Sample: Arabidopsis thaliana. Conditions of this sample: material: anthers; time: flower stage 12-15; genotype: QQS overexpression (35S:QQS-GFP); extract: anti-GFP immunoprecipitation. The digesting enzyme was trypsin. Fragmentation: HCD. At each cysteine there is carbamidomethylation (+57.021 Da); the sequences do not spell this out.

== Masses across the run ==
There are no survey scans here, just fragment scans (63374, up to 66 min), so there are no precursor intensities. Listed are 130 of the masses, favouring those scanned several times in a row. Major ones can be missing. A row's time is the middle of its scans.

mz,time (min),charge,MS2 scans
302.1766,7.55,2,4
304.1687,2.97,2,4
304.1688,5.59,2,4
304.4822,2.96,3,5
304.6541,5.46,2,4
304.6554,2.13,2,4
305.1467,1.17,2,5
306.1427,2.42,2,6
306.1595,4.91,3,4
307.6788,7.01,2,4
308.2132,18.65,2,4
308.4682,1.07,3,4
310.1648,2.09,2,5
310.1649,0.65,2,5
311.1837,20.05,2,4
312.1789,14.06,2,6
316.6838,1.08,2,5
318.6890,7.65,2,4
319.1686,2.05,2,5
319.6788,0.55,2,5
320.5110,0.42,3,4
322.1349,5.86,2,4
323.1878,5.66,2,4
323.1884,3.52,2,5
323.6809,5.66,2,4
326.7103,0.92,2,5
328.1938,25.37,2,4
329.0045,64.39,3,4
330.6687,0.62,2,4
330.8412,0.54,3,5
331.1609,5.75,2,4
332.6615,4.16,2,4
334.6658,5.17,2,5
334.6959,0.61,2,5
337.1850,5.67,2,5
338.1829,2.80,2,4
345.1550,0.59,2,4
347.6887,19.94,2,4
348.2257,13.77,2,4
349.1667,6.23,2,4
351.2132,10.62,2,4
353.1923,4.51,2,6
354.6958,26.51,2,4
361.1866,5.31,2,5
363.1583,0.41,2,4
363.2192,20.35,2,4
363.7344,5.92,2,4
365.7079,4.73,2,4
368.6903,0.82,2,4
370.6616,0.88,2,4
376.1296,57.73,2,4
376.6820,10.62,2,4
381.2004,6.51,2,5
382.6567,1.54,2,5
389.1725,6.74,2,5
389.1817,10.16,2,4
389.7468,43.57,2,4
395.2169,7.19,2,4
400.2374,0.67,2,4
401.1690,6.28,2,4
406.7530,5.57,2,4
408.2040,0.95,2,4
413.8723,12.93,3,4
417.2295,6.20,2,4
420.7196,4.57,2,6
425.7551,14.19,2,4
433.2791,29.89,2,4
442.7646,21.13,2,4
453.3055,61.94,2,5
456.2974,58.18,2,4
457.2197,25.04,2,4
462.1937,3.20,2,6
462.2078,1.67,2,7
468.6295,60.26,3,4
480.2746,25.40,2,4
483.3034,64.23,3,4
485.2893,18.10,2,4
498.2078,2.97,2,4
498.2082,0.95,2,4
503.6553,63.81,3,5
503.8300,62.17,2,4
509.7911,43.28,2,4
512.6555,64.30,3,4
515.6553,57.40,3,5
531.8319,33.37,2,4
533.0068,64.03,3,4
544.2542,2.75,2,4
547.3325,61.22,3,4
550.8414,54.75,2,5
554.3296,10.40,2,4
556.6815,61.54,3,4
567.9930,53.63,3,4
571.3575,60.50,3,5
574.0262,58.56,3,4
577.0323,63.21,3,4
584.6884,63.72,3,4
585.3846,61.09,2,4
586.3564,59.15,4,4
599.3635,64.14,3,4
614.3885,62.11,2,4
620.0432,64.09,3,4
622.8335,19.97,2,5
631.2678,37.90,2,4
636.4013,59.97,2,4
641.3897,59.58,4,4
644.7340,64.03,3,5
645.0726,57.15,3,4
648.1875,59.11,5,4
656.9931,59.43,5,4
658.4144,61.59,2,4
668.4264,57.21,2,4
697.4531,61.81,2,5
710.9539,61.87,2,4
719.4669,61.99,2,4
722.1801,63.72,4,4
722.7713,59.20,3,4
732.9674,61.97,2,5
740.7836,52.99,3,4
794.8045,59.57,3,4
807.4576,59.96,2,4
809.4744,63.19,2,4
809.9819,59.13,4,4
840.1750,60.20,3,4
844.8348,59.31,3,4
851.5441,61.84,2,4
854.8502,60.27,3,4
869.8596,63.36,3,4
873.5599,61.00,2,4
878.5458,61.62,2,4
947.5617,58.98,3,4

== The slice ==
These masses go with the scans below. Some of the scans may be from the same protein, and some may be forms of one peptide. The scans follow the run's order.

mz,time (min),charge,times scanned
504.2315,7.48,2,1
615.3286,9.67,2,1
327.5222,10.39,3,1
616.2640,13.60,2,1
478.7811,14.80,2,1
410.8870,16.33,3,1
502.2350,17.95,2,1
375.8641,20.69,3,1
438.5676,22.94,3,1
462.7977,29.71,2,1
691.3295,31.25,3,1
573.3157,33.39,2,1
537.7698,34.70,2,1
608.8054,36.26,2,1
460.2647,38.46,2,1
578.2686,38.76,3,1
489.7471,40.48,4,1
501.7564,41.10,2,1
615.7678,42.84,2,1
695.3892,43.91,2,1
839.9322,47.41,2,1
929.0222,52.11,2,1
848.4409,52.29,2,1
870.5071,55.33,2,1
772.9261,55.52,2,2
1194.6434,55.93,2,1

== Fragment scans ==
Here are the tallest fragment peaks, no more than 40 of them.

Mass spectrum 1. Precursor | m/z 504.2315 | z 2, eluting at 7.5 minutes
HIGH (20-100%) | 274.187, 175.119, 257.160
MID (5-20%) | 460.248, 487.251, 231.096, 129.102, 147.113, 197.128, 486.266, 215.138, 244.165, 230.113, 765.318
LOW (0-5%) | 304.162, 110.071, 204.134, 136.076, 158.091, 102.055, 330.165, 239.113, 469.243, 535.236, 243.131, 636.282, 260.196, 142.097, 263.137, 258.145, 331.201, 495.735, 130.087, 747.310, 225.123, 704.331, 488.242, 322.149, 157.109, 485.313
Labelled peaks:
m/z 102.055: a1
m/z 129.102: y1-18
m/z 130.087: y1-17
m/z 147.113: y1
m/z 204.134: y2
m/z 215.138: a2
m/z 225.123: b2-18
m/z 243.131: b2
m/z 535.236: y5
m/z 636.282: y6
m/z 747.310: y7-18
m/z 765.318: y7
Candidates: {"EIETSEDGK": 0.90}
Protein: Long chain acyl-CoA synthetase 9, chloroplastic (LACS9, Q9CAP8)

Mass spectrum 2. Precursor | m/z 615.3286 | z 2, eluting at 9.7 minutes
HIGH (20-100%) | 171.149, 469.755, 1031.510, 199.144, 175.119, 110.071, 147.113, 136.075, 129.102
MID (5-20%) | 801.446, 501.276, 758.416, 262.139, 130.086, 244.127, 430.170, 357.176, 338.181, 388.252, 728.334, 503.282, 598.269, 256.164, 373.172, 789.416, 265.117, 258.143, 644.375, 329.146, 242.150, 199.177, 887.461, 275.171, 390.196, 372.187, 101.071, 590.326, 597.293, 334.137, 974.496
Labelled peaks:
m/z 101.071: imm Q
m/z 129.102: y1-18
m/z 130.086: y1-17
m/z 147.113: y1
m/z 171.149: a2
m/z 199.144: b2
m/z 242.150: internal QL
m/z 244.127: internal VGS
m/z 256.164: b3
m/z 258.143: y2-17
m/z 275.171: y2
m/z 373.172: internal VGSE
m/z 388.252: y3
m/z 644.375: y6
m/z 758.416: y7
m/z 887.461: y8
m/z 974.496: y9
m/z 1031.510: y10
Candidates: {"VVGSENGAQLQK": 0.99}
Protein: Phosphoglucan, water dikinase, chloroplastic (GWD3, Q6ZY51)

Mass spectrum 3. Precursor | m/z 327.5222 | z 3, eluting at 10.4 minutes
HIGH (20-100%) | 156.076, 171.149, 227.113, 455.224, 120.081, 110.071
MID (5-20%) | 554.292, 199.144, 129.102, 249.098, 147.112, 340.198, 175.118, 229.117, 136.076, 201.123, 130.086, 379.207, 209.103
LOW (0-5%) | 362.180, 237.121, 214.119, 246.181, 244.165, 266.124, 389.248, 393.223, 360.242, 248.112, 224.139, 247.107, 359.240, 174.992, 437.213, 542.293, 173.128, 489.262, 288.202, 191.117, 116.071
Labelled peaks:
m/z 110.071: imm H
m/z 129.102: y1-18
m/z 130.086: y1-17
m/z 147.112: y1
m/z 246.181: y2
m/z 248.112: b2-18
m/z 249.098: b2-17
m/z 266.124: b2
m/z 362.180: b3-17
m/z 379.207: b3
m/z 489.262: y4
Candidates: {"QHLINEVK": 0.50, "QHLLNEVK": 0.50}
I/L variants: identical fragment masses.
Protein: T-complex protein 1 subunit zeta 1 (CCT6A, Q9M888) (or a close relative)

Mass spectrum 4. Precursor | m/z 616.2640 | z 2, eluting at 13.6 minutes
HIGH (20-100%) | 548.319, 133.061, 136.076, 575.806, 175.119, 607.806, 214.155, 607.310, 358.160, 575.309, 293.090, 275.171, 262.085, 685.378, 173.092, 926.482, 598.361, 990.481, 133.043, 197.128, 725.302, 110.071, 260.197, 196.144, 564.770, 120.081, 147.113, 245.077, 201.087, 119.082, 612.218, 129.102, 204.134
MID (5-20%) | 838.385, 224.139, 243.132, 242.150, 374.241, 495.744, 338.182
Labelled peaks:
m/z 110.071: imm H
m/z 133.043: imm C(cam)
m/z 133.061: y1
m/z 173.092: a2
m/z 201.087: b2
m/z 293.090: y2
m/z 612.218: b5
m/z 725.302: b6
m/z 838.385: b7
Candidates: {"AENCHILTCN": 0.99}
Protein: T-complex protein 1 subunit zeta 1 (CCT6A, Q9M888) (or a close relative)

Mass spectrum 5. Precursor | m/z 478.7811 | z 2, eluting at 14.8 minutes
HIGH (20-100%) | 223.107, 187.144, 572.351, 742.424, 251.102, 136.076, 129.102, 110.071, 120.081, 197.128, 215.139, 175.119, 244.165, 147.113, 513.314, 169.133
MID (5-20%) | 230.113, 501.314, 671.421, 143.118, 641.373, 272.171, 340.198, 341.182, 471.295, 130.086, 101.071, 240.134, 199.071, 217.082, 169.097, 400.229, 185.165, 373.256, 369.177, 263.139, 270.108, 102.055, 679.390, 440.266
Labelled peaks:
m/z 101.071: imm Q
m/z 175.119: y1
m/z 187.144: a2
m/z 197.128: b2-18
m/z 215.139: b2
m/z 272.171: y2
m/z 400.229: y3
m/z 513.314: y4
m/z 641.373: y5
m/z 742.424: y6
Candidates: {"TLTQIQPR": 0.99}
Protein: COP9 signalosome complex subunit 4 (CSN4, Q8L5U0)

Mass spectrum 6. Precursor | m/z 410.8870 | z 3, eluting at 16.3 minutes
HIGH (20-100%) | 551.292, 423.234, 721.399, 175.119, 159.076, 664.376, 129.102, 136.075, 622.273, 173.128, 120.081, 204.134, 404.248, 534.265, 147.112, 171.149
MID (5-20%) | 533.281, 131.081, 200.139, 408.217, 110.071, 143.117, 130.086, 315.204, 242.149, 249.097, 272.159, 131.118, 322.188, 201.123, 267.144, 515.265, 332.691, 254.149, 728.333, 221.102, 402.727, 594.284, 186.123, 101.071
Labelled peaks:
m/z 101.071: imm Q
m/z 110.071: imm H
m/z 129.102: y1-18
m/z 130.086: y1-17
m/z 136.075: imm Y
m/z 147.112: y1
m/z 186.123: y2-18
m/z 204.134: y2
m/z 242.149: b2
m/z 404.248: y4
m/z 534.265: b10-17^2
m/z 728.333: b6
Candidates: {"LQHGEYVSLGK": 0.99}
Protein: Long chain acyl-CoA synthetase 9, chloroplastic (LACS9, Q9CAP8) (or a close relative)
Probable second peptide in the scan: TGLQTFR (2+), giving b2 159.076, y1 175.119, b3 272.159, y2 322.188, y3 423.234, y4 551.292, y5 664.376, y6 721.399

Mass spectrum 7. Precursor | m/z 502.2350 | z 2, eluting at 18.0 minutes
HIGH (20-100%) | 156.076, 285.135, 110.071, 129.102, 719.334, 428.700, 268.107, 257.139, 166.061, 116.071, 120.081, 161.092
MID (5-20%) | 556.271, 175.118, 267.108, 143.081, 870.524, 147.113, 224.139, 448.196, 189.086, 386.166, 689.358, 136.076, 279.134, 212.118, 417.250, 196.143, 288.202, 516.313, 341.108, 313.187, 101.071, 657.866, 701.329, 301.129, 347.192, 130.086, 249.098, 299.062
Labelled peaks:
m/z 110.071: imm H
m/z 120.081: imm F
m/z 136.076: imm Y
m/z 156.076: y1
m/z 257.139: a2
m/z 267.108: y2-18
m/z 285.135: b2
m/z 301.129: internal HY
m/z 386.166: y3
m/z 428.700: y7^2
m/z 448.196: b3
m/z 556.271: y5
m/z 719.334: y6
Candidates: {"FHYGLTEH": 0.99}
Protein: Small ribosomal subunit protein uS4c (rps4, P56799)

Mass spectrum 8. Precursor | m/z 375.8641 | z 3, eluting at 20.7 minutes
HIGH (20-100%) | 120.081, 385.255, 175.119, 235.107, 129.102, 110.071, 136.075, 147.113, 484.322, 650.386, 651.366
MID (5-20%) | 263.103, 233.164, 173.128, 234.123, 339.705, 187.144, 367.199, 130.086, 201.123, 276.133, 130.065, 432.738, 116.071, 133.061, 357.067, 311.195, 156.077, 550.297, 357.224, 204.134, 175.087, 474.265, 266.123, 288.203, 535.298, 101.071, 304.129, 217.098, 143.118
Labelled peaks:
m/z 110.071: imm H
m/z 120.081: imm F
m/z 175.119: y1
m/z 234.123: a2
m/z 235.107: internal FD-28
m/z 263.103: internal FD
m/z 266.123: internal AGH
m/z 288.203: y2
m/z 311.195: y5^2
m/z 339.705: y6^2
m/z 385.255: y3
m/z 432.738: y8^2
m/z 484.322: y4
Candidates: {"NFDAGHVPLR": 0.99}
Protein: Methionine aminopeptidase 2B (MAP2B, Q56Y85)

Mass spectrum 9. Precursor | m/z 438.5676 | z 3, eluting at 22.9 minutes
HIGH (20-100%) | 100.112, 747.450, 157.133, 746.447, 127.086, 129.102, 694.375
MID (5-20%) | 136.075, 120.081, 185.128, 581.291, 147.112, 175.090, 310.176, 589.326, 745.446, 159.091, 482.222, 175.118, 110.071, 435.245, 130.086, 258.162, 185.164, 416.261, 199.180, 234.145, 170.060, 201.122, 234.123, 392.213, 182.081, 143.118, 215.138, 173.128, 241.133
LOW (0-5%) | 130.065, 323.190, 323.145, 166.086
Labelled peaks:
m/z 110.071: imm H
m/z 129.102: y1-18
m/z 130.086: y1-17
m/z 147.112: y1
m/z 175.090: a2
m/z 234.145: y2
m/z 392.213: y4
m/z 435.245: y8^2
Candidates: {"AMIEHNLLSASK": 0.90}
Protein: COP9 signalosome complex subunit 4 (CSN4, Q8L5U0)

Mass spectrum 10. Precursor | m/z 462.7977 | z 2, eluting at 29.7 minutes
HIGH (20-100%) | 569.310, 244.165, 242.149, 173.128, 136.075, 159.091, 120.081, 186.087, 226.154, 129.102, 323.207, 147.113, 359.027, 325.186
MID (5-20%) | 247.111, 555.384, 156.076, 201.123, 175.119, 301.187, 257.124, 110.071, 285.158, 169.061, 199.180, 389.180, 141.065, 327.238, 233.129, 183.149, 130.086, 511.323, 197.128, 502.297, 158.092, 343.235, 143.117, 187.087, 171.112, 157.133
Labelled peaks:
m/z 129.102: y1-18
m/z 130.086: y1-17
m/z 147.113: y1
m/z 158.092: a2
m/z 169.061: b2-17
m/z 186.087: b2
m/z 226.154: y2-18
m/z 244.165: y2
m/z 257.124: b3
m/z 343.235: y3
m/z 555.384: y5
Candidates: {"ANALLVVPK": 0.99}
Protein: T-complex protein 1 subunit zeta 1 (CCT6A, Q9M888) (or a close relative)

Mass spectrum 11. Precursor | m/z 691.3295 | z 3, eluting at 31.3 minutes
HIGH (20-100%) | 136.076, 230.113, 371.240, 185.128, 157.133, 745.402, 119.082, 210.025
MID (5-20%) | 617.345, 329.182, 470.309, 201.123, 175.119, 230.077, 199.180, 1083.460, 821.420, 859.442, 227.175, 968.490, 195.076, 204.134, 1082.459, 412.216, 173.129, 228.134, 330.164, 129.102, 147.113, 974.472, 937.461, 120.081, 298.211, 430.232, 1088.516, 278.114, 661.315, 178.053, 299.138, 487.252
Labelled peaks:
m/z 136.076: imm Y
m/z 173.129: internal VT-28
m/z 175.119: y1
m/z 201.123: internal VT
m/z 228.134: internal QV
m/z 230.077: internal ND
m/z 230.113: b2
m/z 278.114: internal YN
m/z 329.182: b3
m/z 330.164: internal TVE
m/z 371.240: y3
m/z 412.216: b4-18
m/z 430.232: b4
m/z 470.309: y4
m/z 617.345: y5
m/z 745.402: y7
m/z 859.442: y8
m/z 974.472: y9
m/z 1088.516: y10
Candidates: {"TQVTVEYYNDNGAM[+15.9949]VPVR": 0.99}
Protein: S-adenosylmethionine synthase 2 (SAM2, P17562)
Probable second peptide in the scan: LLAM[+15.9949]YLSSPENK (2+), giving y1 147.113, b2 227.175, b3 298.211, y4 487.252, y6 661.315, y8 937.461

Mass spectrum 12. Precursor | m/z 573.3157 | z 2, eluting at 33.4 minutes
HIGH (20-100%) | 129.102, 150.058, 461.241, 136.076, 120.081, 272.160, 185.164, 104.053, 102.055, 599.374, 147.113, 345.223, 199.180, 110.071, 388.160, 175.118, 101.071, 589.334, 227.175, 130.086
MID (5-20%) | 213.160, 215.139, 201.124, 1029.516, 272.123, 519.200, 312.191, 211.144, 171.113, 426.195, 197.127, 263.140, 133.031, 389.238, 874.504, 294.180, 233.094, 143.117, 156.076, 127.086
Labelled peaks:
m/z 104.053: imm M
m/z 150.058: y1
m/z 263.140: y2
m/z 272.123: b3
m/z 272.160: internal VTA
m/z 294.180: internal PTI-18
m/z 312.191: internal PTI
m/z 426.195: b5-18
m/z 461.241: y4
m/z 589.334: y5
m/z 874.504: y8
Candidates: {"GDVTALKPTIM": 0.99}
Protein: Long chain acyl-CoA synthetase 9, chloroplastic (LACS9, Q9CAP8)

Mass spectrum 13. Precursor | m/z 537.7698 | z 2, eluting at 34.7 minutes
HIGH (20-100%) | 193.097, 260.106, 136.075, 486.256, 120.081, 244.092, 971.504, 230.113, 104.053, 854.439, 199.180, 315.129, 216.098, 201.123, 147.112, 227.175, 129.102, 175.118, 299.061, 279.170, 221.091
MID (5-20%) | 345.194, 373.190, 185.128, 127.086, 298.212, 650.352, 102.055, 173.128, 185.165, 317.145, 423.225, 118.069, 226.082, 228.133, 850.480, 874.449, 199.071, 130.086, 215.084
Labelled peaks:
m/z 102.055: imm E
m/z 120.081: imm F
m/z 129.102: y1-18
m/z 130.086: y1-17
m/z 136.075: imm Y
m/z 147.112: y1
m/z 193.097: a2
m/z 221.091: b2
m/z 260.106: b3-18
m/z 423.225: y3
m/z 650.352: y5
m/z 854.439: y7
Candidates: {"GYGFVQFEK": 0.90}
Protein: Polyadenylate-binding protein 5 (PAB5, Q05196) (or a close relative)

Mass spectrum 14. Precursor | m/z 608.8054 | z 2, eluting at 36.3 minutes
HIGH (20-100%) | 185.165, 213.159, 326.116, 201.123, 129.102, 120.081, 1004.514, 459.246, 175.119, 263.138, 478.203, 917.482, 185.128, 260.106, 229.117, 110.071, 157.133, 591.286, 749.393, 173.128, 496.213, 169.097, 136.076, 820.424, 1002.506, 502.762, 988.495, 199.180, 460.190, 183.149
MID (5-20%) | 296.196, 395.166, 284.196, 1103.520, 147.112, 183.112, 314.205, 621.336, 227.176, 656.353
Labelled peaks:
m/z 175.119: y1
m/z 201.123: a2
m/z 229.117: b2
m/z 988.495: y8
m/z 1103.520: y9
Candidates: {"LDEDDLEVLR": 0.90}
Protein: Thioredoxin domain-containing protein 9 homolog (At2g18990, O64628)

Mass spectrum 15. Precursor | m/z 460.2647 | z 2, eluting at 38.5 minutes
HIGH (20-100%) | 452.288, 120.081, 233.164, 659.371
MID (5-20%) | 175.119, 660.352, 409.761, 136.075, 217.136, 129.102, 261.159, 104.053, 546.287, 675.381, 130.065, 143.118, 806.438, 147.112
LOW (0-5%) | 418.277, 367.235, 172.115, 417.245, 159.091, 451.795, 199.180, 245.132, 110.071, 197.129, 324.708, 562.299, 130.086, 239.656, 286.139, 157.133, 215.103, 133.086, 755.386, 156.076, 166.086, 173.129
Labelled peaks:
m/z 120.081: imm F
m/z 175.119: y1
m/z 233.164: a2
m/z 261.159: b2
m/z 417.245: y3
m/z 546.287: y4
m/z 659.371: y5
m/z 806.438: y6
Candidates: {"LFLEIER": 0.90}

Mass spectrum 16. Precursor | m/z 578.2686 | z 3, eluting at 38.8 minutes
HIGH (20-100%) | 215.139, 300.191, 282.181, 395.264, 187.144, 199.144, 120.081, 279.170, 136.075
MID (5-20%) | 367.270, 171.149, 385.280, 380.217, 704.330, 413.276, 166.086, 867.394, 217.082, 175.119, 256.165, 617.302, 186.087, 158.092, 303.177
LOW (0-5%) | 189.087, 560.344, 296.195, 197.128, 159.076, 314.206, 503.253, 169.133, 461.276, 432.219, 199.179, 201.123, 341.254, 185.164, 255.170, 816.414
Labelled peaks:
m/z 120.081: imm F
m/z 136.075: imm Y
m/z 158.092: y1-17
m/z 175.119: y1
m/z 189.087: a2
m/z 217.082: b2
m/z 303.177: y2
m/z 432.219: y3
m/z 503.253: y4
m/z 617.302: y5
m/z 704.330: y6
m/z 867.394: y7
Candidates: {"SEINAGFFYSNAEQR": 0.99}
Protein: T-complex protein 1 subunit zeta 1 (CCT6A, Q9M888) (or a close relative)

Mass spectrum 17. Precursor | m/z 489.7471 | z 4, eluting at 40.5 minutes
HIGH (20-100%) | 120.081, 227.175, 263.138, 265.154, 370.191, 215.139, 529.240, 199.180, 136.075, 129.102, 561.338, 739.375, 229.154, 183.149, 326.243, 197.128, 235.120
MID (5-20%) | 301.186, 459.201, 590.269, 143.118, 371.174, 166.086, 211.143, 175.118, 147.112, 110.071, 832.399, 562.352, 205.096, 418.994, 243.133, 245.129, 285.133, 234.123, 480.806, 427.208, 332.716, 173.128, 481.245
Labelled peaks:
m/z 110.071: imm H
m/z 120.081: imm F
m/z 129.102: y1-18
m/z 136.075: imm Y
m/z 147.112: y1
m/z 285.133: b2
m/z 301.186: y3
m/z 427.208: b4
m/z 590.269: b5
Candidates: {"FHAAYVDAVSNPFHVPGK": 0.90}
Protein: Trafficking protein particle complex subunit 2-like protein (At2g20930, A0A178VLL4)

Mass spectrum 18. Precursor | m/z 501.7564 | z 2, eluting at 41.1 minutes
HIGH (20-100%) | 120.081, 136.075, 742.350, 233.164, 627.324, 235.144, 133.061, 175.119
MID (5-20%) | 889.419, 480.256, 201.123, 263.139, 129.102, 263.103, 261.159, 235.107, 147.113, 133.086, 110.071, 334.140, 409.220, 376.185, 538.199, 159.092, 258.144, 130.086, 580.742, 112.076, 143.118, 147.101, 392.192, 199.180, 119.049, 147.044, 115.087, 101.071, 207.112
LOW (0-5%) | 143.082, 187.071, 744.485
Labelled peaks:
m/z 120.081: imm F
m/z 136.075: imm Y
m/z 175.119: y1
m/z 207.112: internal AY-28
m/z 233.164: a2
m/z 235.107: internal AY
m/z 261.159: b2
m/z 263.103: internal FD
m/z 334.140: internal DFA
m/z 376.185: b3
m/z 392.192: y3-17
m/z 409.220: y3
m/z 480.256: y4
m/z 627.324: y5
m/z 742.350: y6
m/z 889.419: y7
Candidates: {"LFDFAYAR": 0.99}
Protein: Long chain acyl-CoA synthetase 9, chloroplastic (LACS9, Q9CAP8)

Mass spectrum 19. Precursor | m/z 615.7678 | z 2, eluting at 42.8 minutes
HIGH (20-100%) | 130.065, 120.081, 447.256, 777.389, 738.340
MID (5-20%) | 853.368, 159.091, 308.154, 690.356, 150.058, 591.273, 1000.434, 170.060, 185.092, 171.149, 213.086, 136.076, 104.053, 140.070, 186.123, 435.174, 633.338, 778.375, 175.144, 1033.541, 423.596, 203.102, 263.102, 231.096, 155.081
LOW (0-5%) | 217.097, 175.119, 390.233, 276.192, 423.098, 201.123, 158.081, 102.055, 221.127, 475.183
Labelled peaks:
m/z 102.055: a1
m/z 104.053: imm M
m/z 120.081: imm F
m/z 150.058: y1
m/z 203.102: a2
m/z 213.086: b2-18
m/z 231.096: b2
m/z 435.174: y4
m/z 475.183: b4-18
m/z 591.273: y5
m/z 738.340: y6
m/z 853.368: y7
m/z 1000.434: y8
Candidates: {"ETFDFRPGMM": 0.99}
Protein: S-adenosylmethionine synthase 2 (SAM2, P17562)

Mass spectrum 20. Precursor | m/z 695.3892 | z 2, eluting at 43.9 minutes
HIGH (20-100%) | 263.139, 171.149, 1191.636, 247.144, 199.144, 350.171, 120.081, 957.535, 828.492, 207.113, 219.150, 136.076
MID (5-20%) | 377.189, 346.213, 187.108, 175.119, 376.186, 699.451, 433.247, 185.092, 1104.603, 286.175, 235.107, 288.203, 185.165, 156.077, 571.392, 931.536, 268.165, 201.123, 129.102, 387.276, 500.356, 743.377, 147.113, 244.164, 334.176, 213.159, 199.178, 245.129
Labelled peaks:
m/z 120.081: imm F
m/z 171.149: a2
m/z 175.119: y1
m/z 185.165: internal LV-28
m/z 187.108: internal VS
m/z 199.144: b2
m/z 207.113: internal SF-28
m/z 213.159: internal LV
m/z 235.107: internal SF
m/z 268.165: b3-18
m/z 286.175: b3
m/z 288.203: y2
m/z 334.176: internal VSF
m/z 387.276: y3
m/z 433.247: b4
m/z 500.356: y4
m/z 571.392: y5
m/z 699.451: y6
m/z 828.492: y7
m/z 957.535: y8
m/z 1104.603: y9
m/z 1191.636: y10
Candidates: {"VVSFEEQALVIR": 0.99}
Protein: COP9 signalosome complex subunit 4 (CSN4, Q8L5U0)

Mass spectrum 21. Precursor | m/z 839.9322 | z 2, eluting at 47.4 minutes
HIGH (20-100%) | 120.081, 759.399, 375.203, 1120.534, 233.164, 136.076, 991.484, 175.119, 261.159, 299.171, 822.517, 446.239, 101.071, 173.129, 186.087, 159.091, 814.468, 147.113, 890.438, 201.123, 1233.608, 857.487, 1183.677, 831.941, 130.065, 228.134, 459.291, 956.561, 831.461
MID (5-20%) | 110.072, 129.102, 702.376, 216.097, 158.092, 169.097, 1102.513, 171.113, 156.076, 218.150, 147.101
Labelled peaks:
m/z 101.071: imm Q
m/z 120.081: imm F
m/z 129.102: y1-18
m/z 147.113: y1
m/z 158.092: internal NA-28
m/z 186.087: internal NA
m/z 201.123: y2-17
m/z 218.150: y2
m/z 228.134: internal LN
m/z 233.164: a2
m/z 261.159: b2
m/z 299.171: internal LNA
m/z 375.203: b3
m/z 446.239: b4
m/z 459.291: y4
m/z 702.376: y7
m/z 759.399: y8
m/z 890.438: y9
m/z 991.484: y10
m/z 1102.513: y11-18
m/z 1120.534: y11
m/z 1233.608: y12
Candidates: {"FLNALETMGGADQLAK": 0.90}
Protein: Phosphoglucan, water dikinase, chloroplastic (GWD3, Q6ZY51)

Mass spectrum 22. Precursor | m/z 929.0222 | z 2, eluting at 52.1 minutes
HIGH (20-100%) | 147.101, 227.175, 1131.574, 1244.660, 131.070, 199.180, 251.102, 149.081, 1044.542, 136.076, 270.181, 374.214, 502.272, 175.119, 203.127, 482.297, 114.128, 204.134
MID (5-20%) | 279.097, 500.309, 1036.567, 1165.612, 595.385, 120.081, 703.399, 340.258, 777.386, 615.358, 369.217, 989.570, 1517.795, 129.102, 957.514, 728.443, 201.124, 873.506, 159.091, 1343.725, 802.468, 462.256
Labelled peaks:
m/z 175.119: y1
m/z 199.180: a2
m/z 201.124: internal LS
m/z 227.175: b2
m/z 340.258: b3
m/z 374.214: y3
m/z 502.272: y4
m/z 595.385: b6-18
m/z 615.358: y5
m/z 728.443: y6
m/z 957.514: y8
m/z 1044.542: y9
m/z 1131.574: y10
m/z 1244.660: y11
m/z 1343.725: y12
m/z 1517.795: y14
Candidates: {"LILSSVLSSNDLLQAQR": 0.99}
Protein: COP9 signalosome complex subunit 4 (CSN4, Q8L5U0)

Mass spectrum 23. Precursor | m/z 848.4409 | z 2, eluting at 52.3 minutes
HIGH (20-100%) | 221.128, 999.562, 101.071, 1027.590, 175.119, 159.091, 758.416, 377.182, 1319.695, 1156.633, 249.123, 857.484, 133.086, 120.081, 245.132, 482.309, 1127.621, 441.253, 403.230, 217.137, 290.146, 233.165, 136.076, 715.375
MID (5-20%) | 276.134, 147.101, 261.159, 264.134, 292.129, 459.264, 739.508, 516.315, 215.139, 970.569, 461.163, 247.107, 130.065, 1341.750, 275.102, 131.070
Labelled peaks:
m/z 101.071: imm Q
m/z 120.081: imm F
m/z 136.076: imm Y
m/z 175.119: y1
m/z 221.128: a2
m/z 249.123: b2
m/z 264.134: internal QY-28
m/z 276.134: internal FQ
m/z 290.146: y2
m/z 292.129: internal QY
m/z 377.182: b3
m/z 403.230: y3
m/z 516.315: y4
m/z 715.375: y12-18^2
m/z 758.416: y6
m/z 857.484: y7
m/z 970.569: y8
m/z 1027.590: y9
m/z 1156.633: y10
m/z 1319.695: y11
Candidates: {"TFQYEGLVNQIIDR": 0.99}
Protein: Small ribosomal subunit protein uS4c (rps4, P56799)

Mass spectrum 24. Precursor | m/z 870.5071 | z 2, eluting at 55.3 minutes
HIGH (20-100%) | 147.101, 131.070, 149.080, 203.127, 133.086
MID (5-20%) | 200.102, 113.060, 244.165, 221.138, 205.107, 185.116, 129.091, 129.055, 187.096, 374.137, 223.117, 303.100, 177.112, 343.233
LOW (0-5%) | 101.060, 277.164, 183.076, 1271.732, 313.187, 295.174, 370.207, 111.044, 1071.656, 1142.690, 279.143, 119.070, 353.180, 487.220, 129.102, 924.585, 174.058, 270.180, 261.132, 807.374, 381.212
Labelled peaks:
m/z 129.102: y1-18
m/z 183.076: b2-17
m/z 200.102: b2
m/z 244.165: y2
m/z 295.174: b3-18
m/z 313.187: b3
m/z 343.233: y3
m/z 353.180: b4-17
m/z 370.207: b4
m/z 924.585: y9
m/z 1071.656: y10
m/z 1142.690: y11
m/z 1271.732: y12
Candidates: {"AQLGVEAFANALLVVPK": 0.99}
Protein: T-complex protein 1 subunit zeta 1 (CCT6A, Q9M888) (or a close relative)

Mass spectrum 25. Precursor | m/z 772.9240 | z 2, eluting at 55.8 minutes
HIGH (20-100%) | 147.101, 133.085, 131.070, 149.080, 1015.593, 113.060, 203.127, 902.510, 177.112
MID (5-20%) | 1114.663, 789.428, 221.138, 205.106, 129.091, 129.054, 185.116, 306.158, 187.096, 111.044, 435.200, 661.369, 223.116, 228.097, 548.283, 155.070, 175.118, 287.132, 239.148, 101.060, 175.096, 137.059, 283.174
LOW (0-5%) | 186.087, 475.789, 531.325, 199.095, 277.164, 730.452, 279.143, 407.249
Labelled peaks:
m/z 175.118: y1
m/z 228.097: b3-18
m/z 287.132: internal TGQ
m/z 306.158: y2
m/z 435.200: y3
m/z 548.283: y4
m/z 661.369: y5
m/z 789.428: y6
m/z 902.510: y7
m/z 1015.593: y8
m/z 1114.663: y9
Candidates: {"GSTGQVLLQLLEMR": 0.99}
Protein: Small ribosomal subunit protein uS4c (rps4, P56799)

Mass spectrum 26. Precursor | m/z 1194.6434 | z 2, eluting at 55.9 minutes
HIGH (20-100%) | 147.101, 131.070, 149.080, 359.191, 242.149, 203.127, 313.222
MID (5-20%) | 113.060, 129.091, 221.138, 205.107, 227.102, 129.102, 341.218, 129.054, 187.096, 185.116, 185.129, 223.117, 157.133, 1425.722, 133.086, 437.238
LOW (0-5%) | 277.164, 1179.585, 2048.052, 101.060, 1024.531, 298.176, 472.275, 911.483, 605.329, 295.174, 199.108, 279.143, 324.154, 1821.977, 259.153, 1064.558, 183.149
Labelled peaks:
m/z 129.102: y1-18
m/z 157.133: a2
m/z 185.129: b2
m/z 242.149: b3
m/z 298.176: internal PLS
m/z 313.222: a4
m/z 324.154: internal PEP
m/z 341.218: b4
m/z 359.191: y3
m/z 437.238: internal PEPL
m/z 472.275: y4
m/z 911.483: y17^2
m/z 1024.531: y19^2
m/z 1064.558: y10
m/z 1179.585: y11
m/z 1425.722: y13
m/z 2048.052: y19
Candidates: {"AIGVPEPLSVFVDTYGTGLIPDK": 0.90}
Protein: S-adenosylmethionine synthase 2 (SAM2, P17562)

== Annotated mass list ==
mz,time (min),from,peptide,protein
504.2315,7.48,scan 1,EIETSEDGK,LACS9
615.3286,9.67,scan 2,VVGSENGAQLQK,GWD3
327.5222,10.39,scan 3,QHLINEVK (I or L uncertain),CCT6A (or a close relative)
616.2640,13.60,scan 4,AENCHILTCN,CCT6A (or a close relative)
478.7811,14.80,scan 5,TLTQIQPR,CSN4
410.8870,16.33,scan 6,LQHGEYVSLGK,LACS9 (or a close relative)
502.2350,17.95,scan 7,FHYGLTEH,rps4
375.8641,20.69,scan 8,NFDAGHVPLR,MAP2B
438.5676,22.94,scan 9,AMIEHNLLSASK,CSN4
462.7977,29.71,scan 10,ANALLVVPK,CCT6A (or a close relative)
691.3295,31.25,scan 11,TQVTVEYYNDNGAM[+15.9949]VPVR,SAM2
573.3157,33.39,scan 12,GDVTALKPTIM,LACS9
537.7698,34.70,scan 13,GYGFVQFEK,PAB5 (or a close relative)
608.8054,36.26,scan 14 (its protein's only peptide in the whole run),LDEDDLEVLR,At2g18990 (rests on one peptide)
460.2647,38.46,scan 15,LFLEIER,-
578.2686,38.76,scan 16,SEINAGFFYSNAEQR,CCT6A (or a close relative)
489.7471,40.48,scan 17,FHAAYVDAVSNPFHVPGK,Trafficking protein particle complex subunit 2-like protein (A0A178VLL4)
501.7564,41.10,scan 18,LFDFAYAR,LACS9
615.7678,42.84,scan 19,ETFDFRPGMM,SAM2
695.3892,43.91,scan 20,VVSFEEQALVIR,CSN4
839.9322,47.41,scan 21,FLNALETMGGADQLAK,GWD3
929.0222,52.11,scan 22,LILSSVLSSNDLLQAQR,CSN4
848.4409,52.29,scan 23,TFQYEGLVNQIIDR,rps4
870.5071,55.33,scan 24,AQLGVEAFANALLVVPK,CCT6A (or a close relative)
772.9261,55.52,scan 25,GSTGQVLLQLLEMR,rps4
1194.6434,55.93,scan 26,AIGVPEPLSVFVDTYGTGLIPDK,SAM2

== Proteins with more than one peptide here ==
- Scans 1, 6, 12 and 18: 4 peptides of Long chain acyl-CoA synthetase 9, chloroplastic (LACS9, Q9CAP8). These scans cover residues 86-94, 336-346, 374-381 and 558-568 of its 691 residues. 1 of the peptides could also come from a close relative.
- Scans 2 and 21: 2 peptides of Phosphoglucan, water dikinase, chloroplastic (GWD3, Q6ZY51). These scans cover residues 200-211 and 537-552 of its 1196 residues.
- Scans 3, 4, 10, 16 and 24: 5 peptides of T-complex protein 1 subunit zeta 1 (CCT6A, Q9M888). These scans cover residues 228-237, 245-259, 423-430 and 437-453 of its 535 residues. Each could also come from a close relative.
- Scans 5, 9, 20 and 22: 4 peptides of COP9 signalosome complex subunit 4 (CSN4, Q8L5U0). These scans cover residues 23-39, 80-99 and 302-313 of its 397 residues.
- Scans 7, 23 and 25: 3 peptides of Small ribosomal subunit protein uS4c (rps4, P56799). These scans cover residues 56-63, 77-90 and 168-181 of its 201 residues.
- Scans 11, 19 and 26: 3 peptides of S-adenosylmethionine synthase 2 (SAM2, P17562). These scans cover residues 170-187, 309-331 and 339-348 of its 393 residues.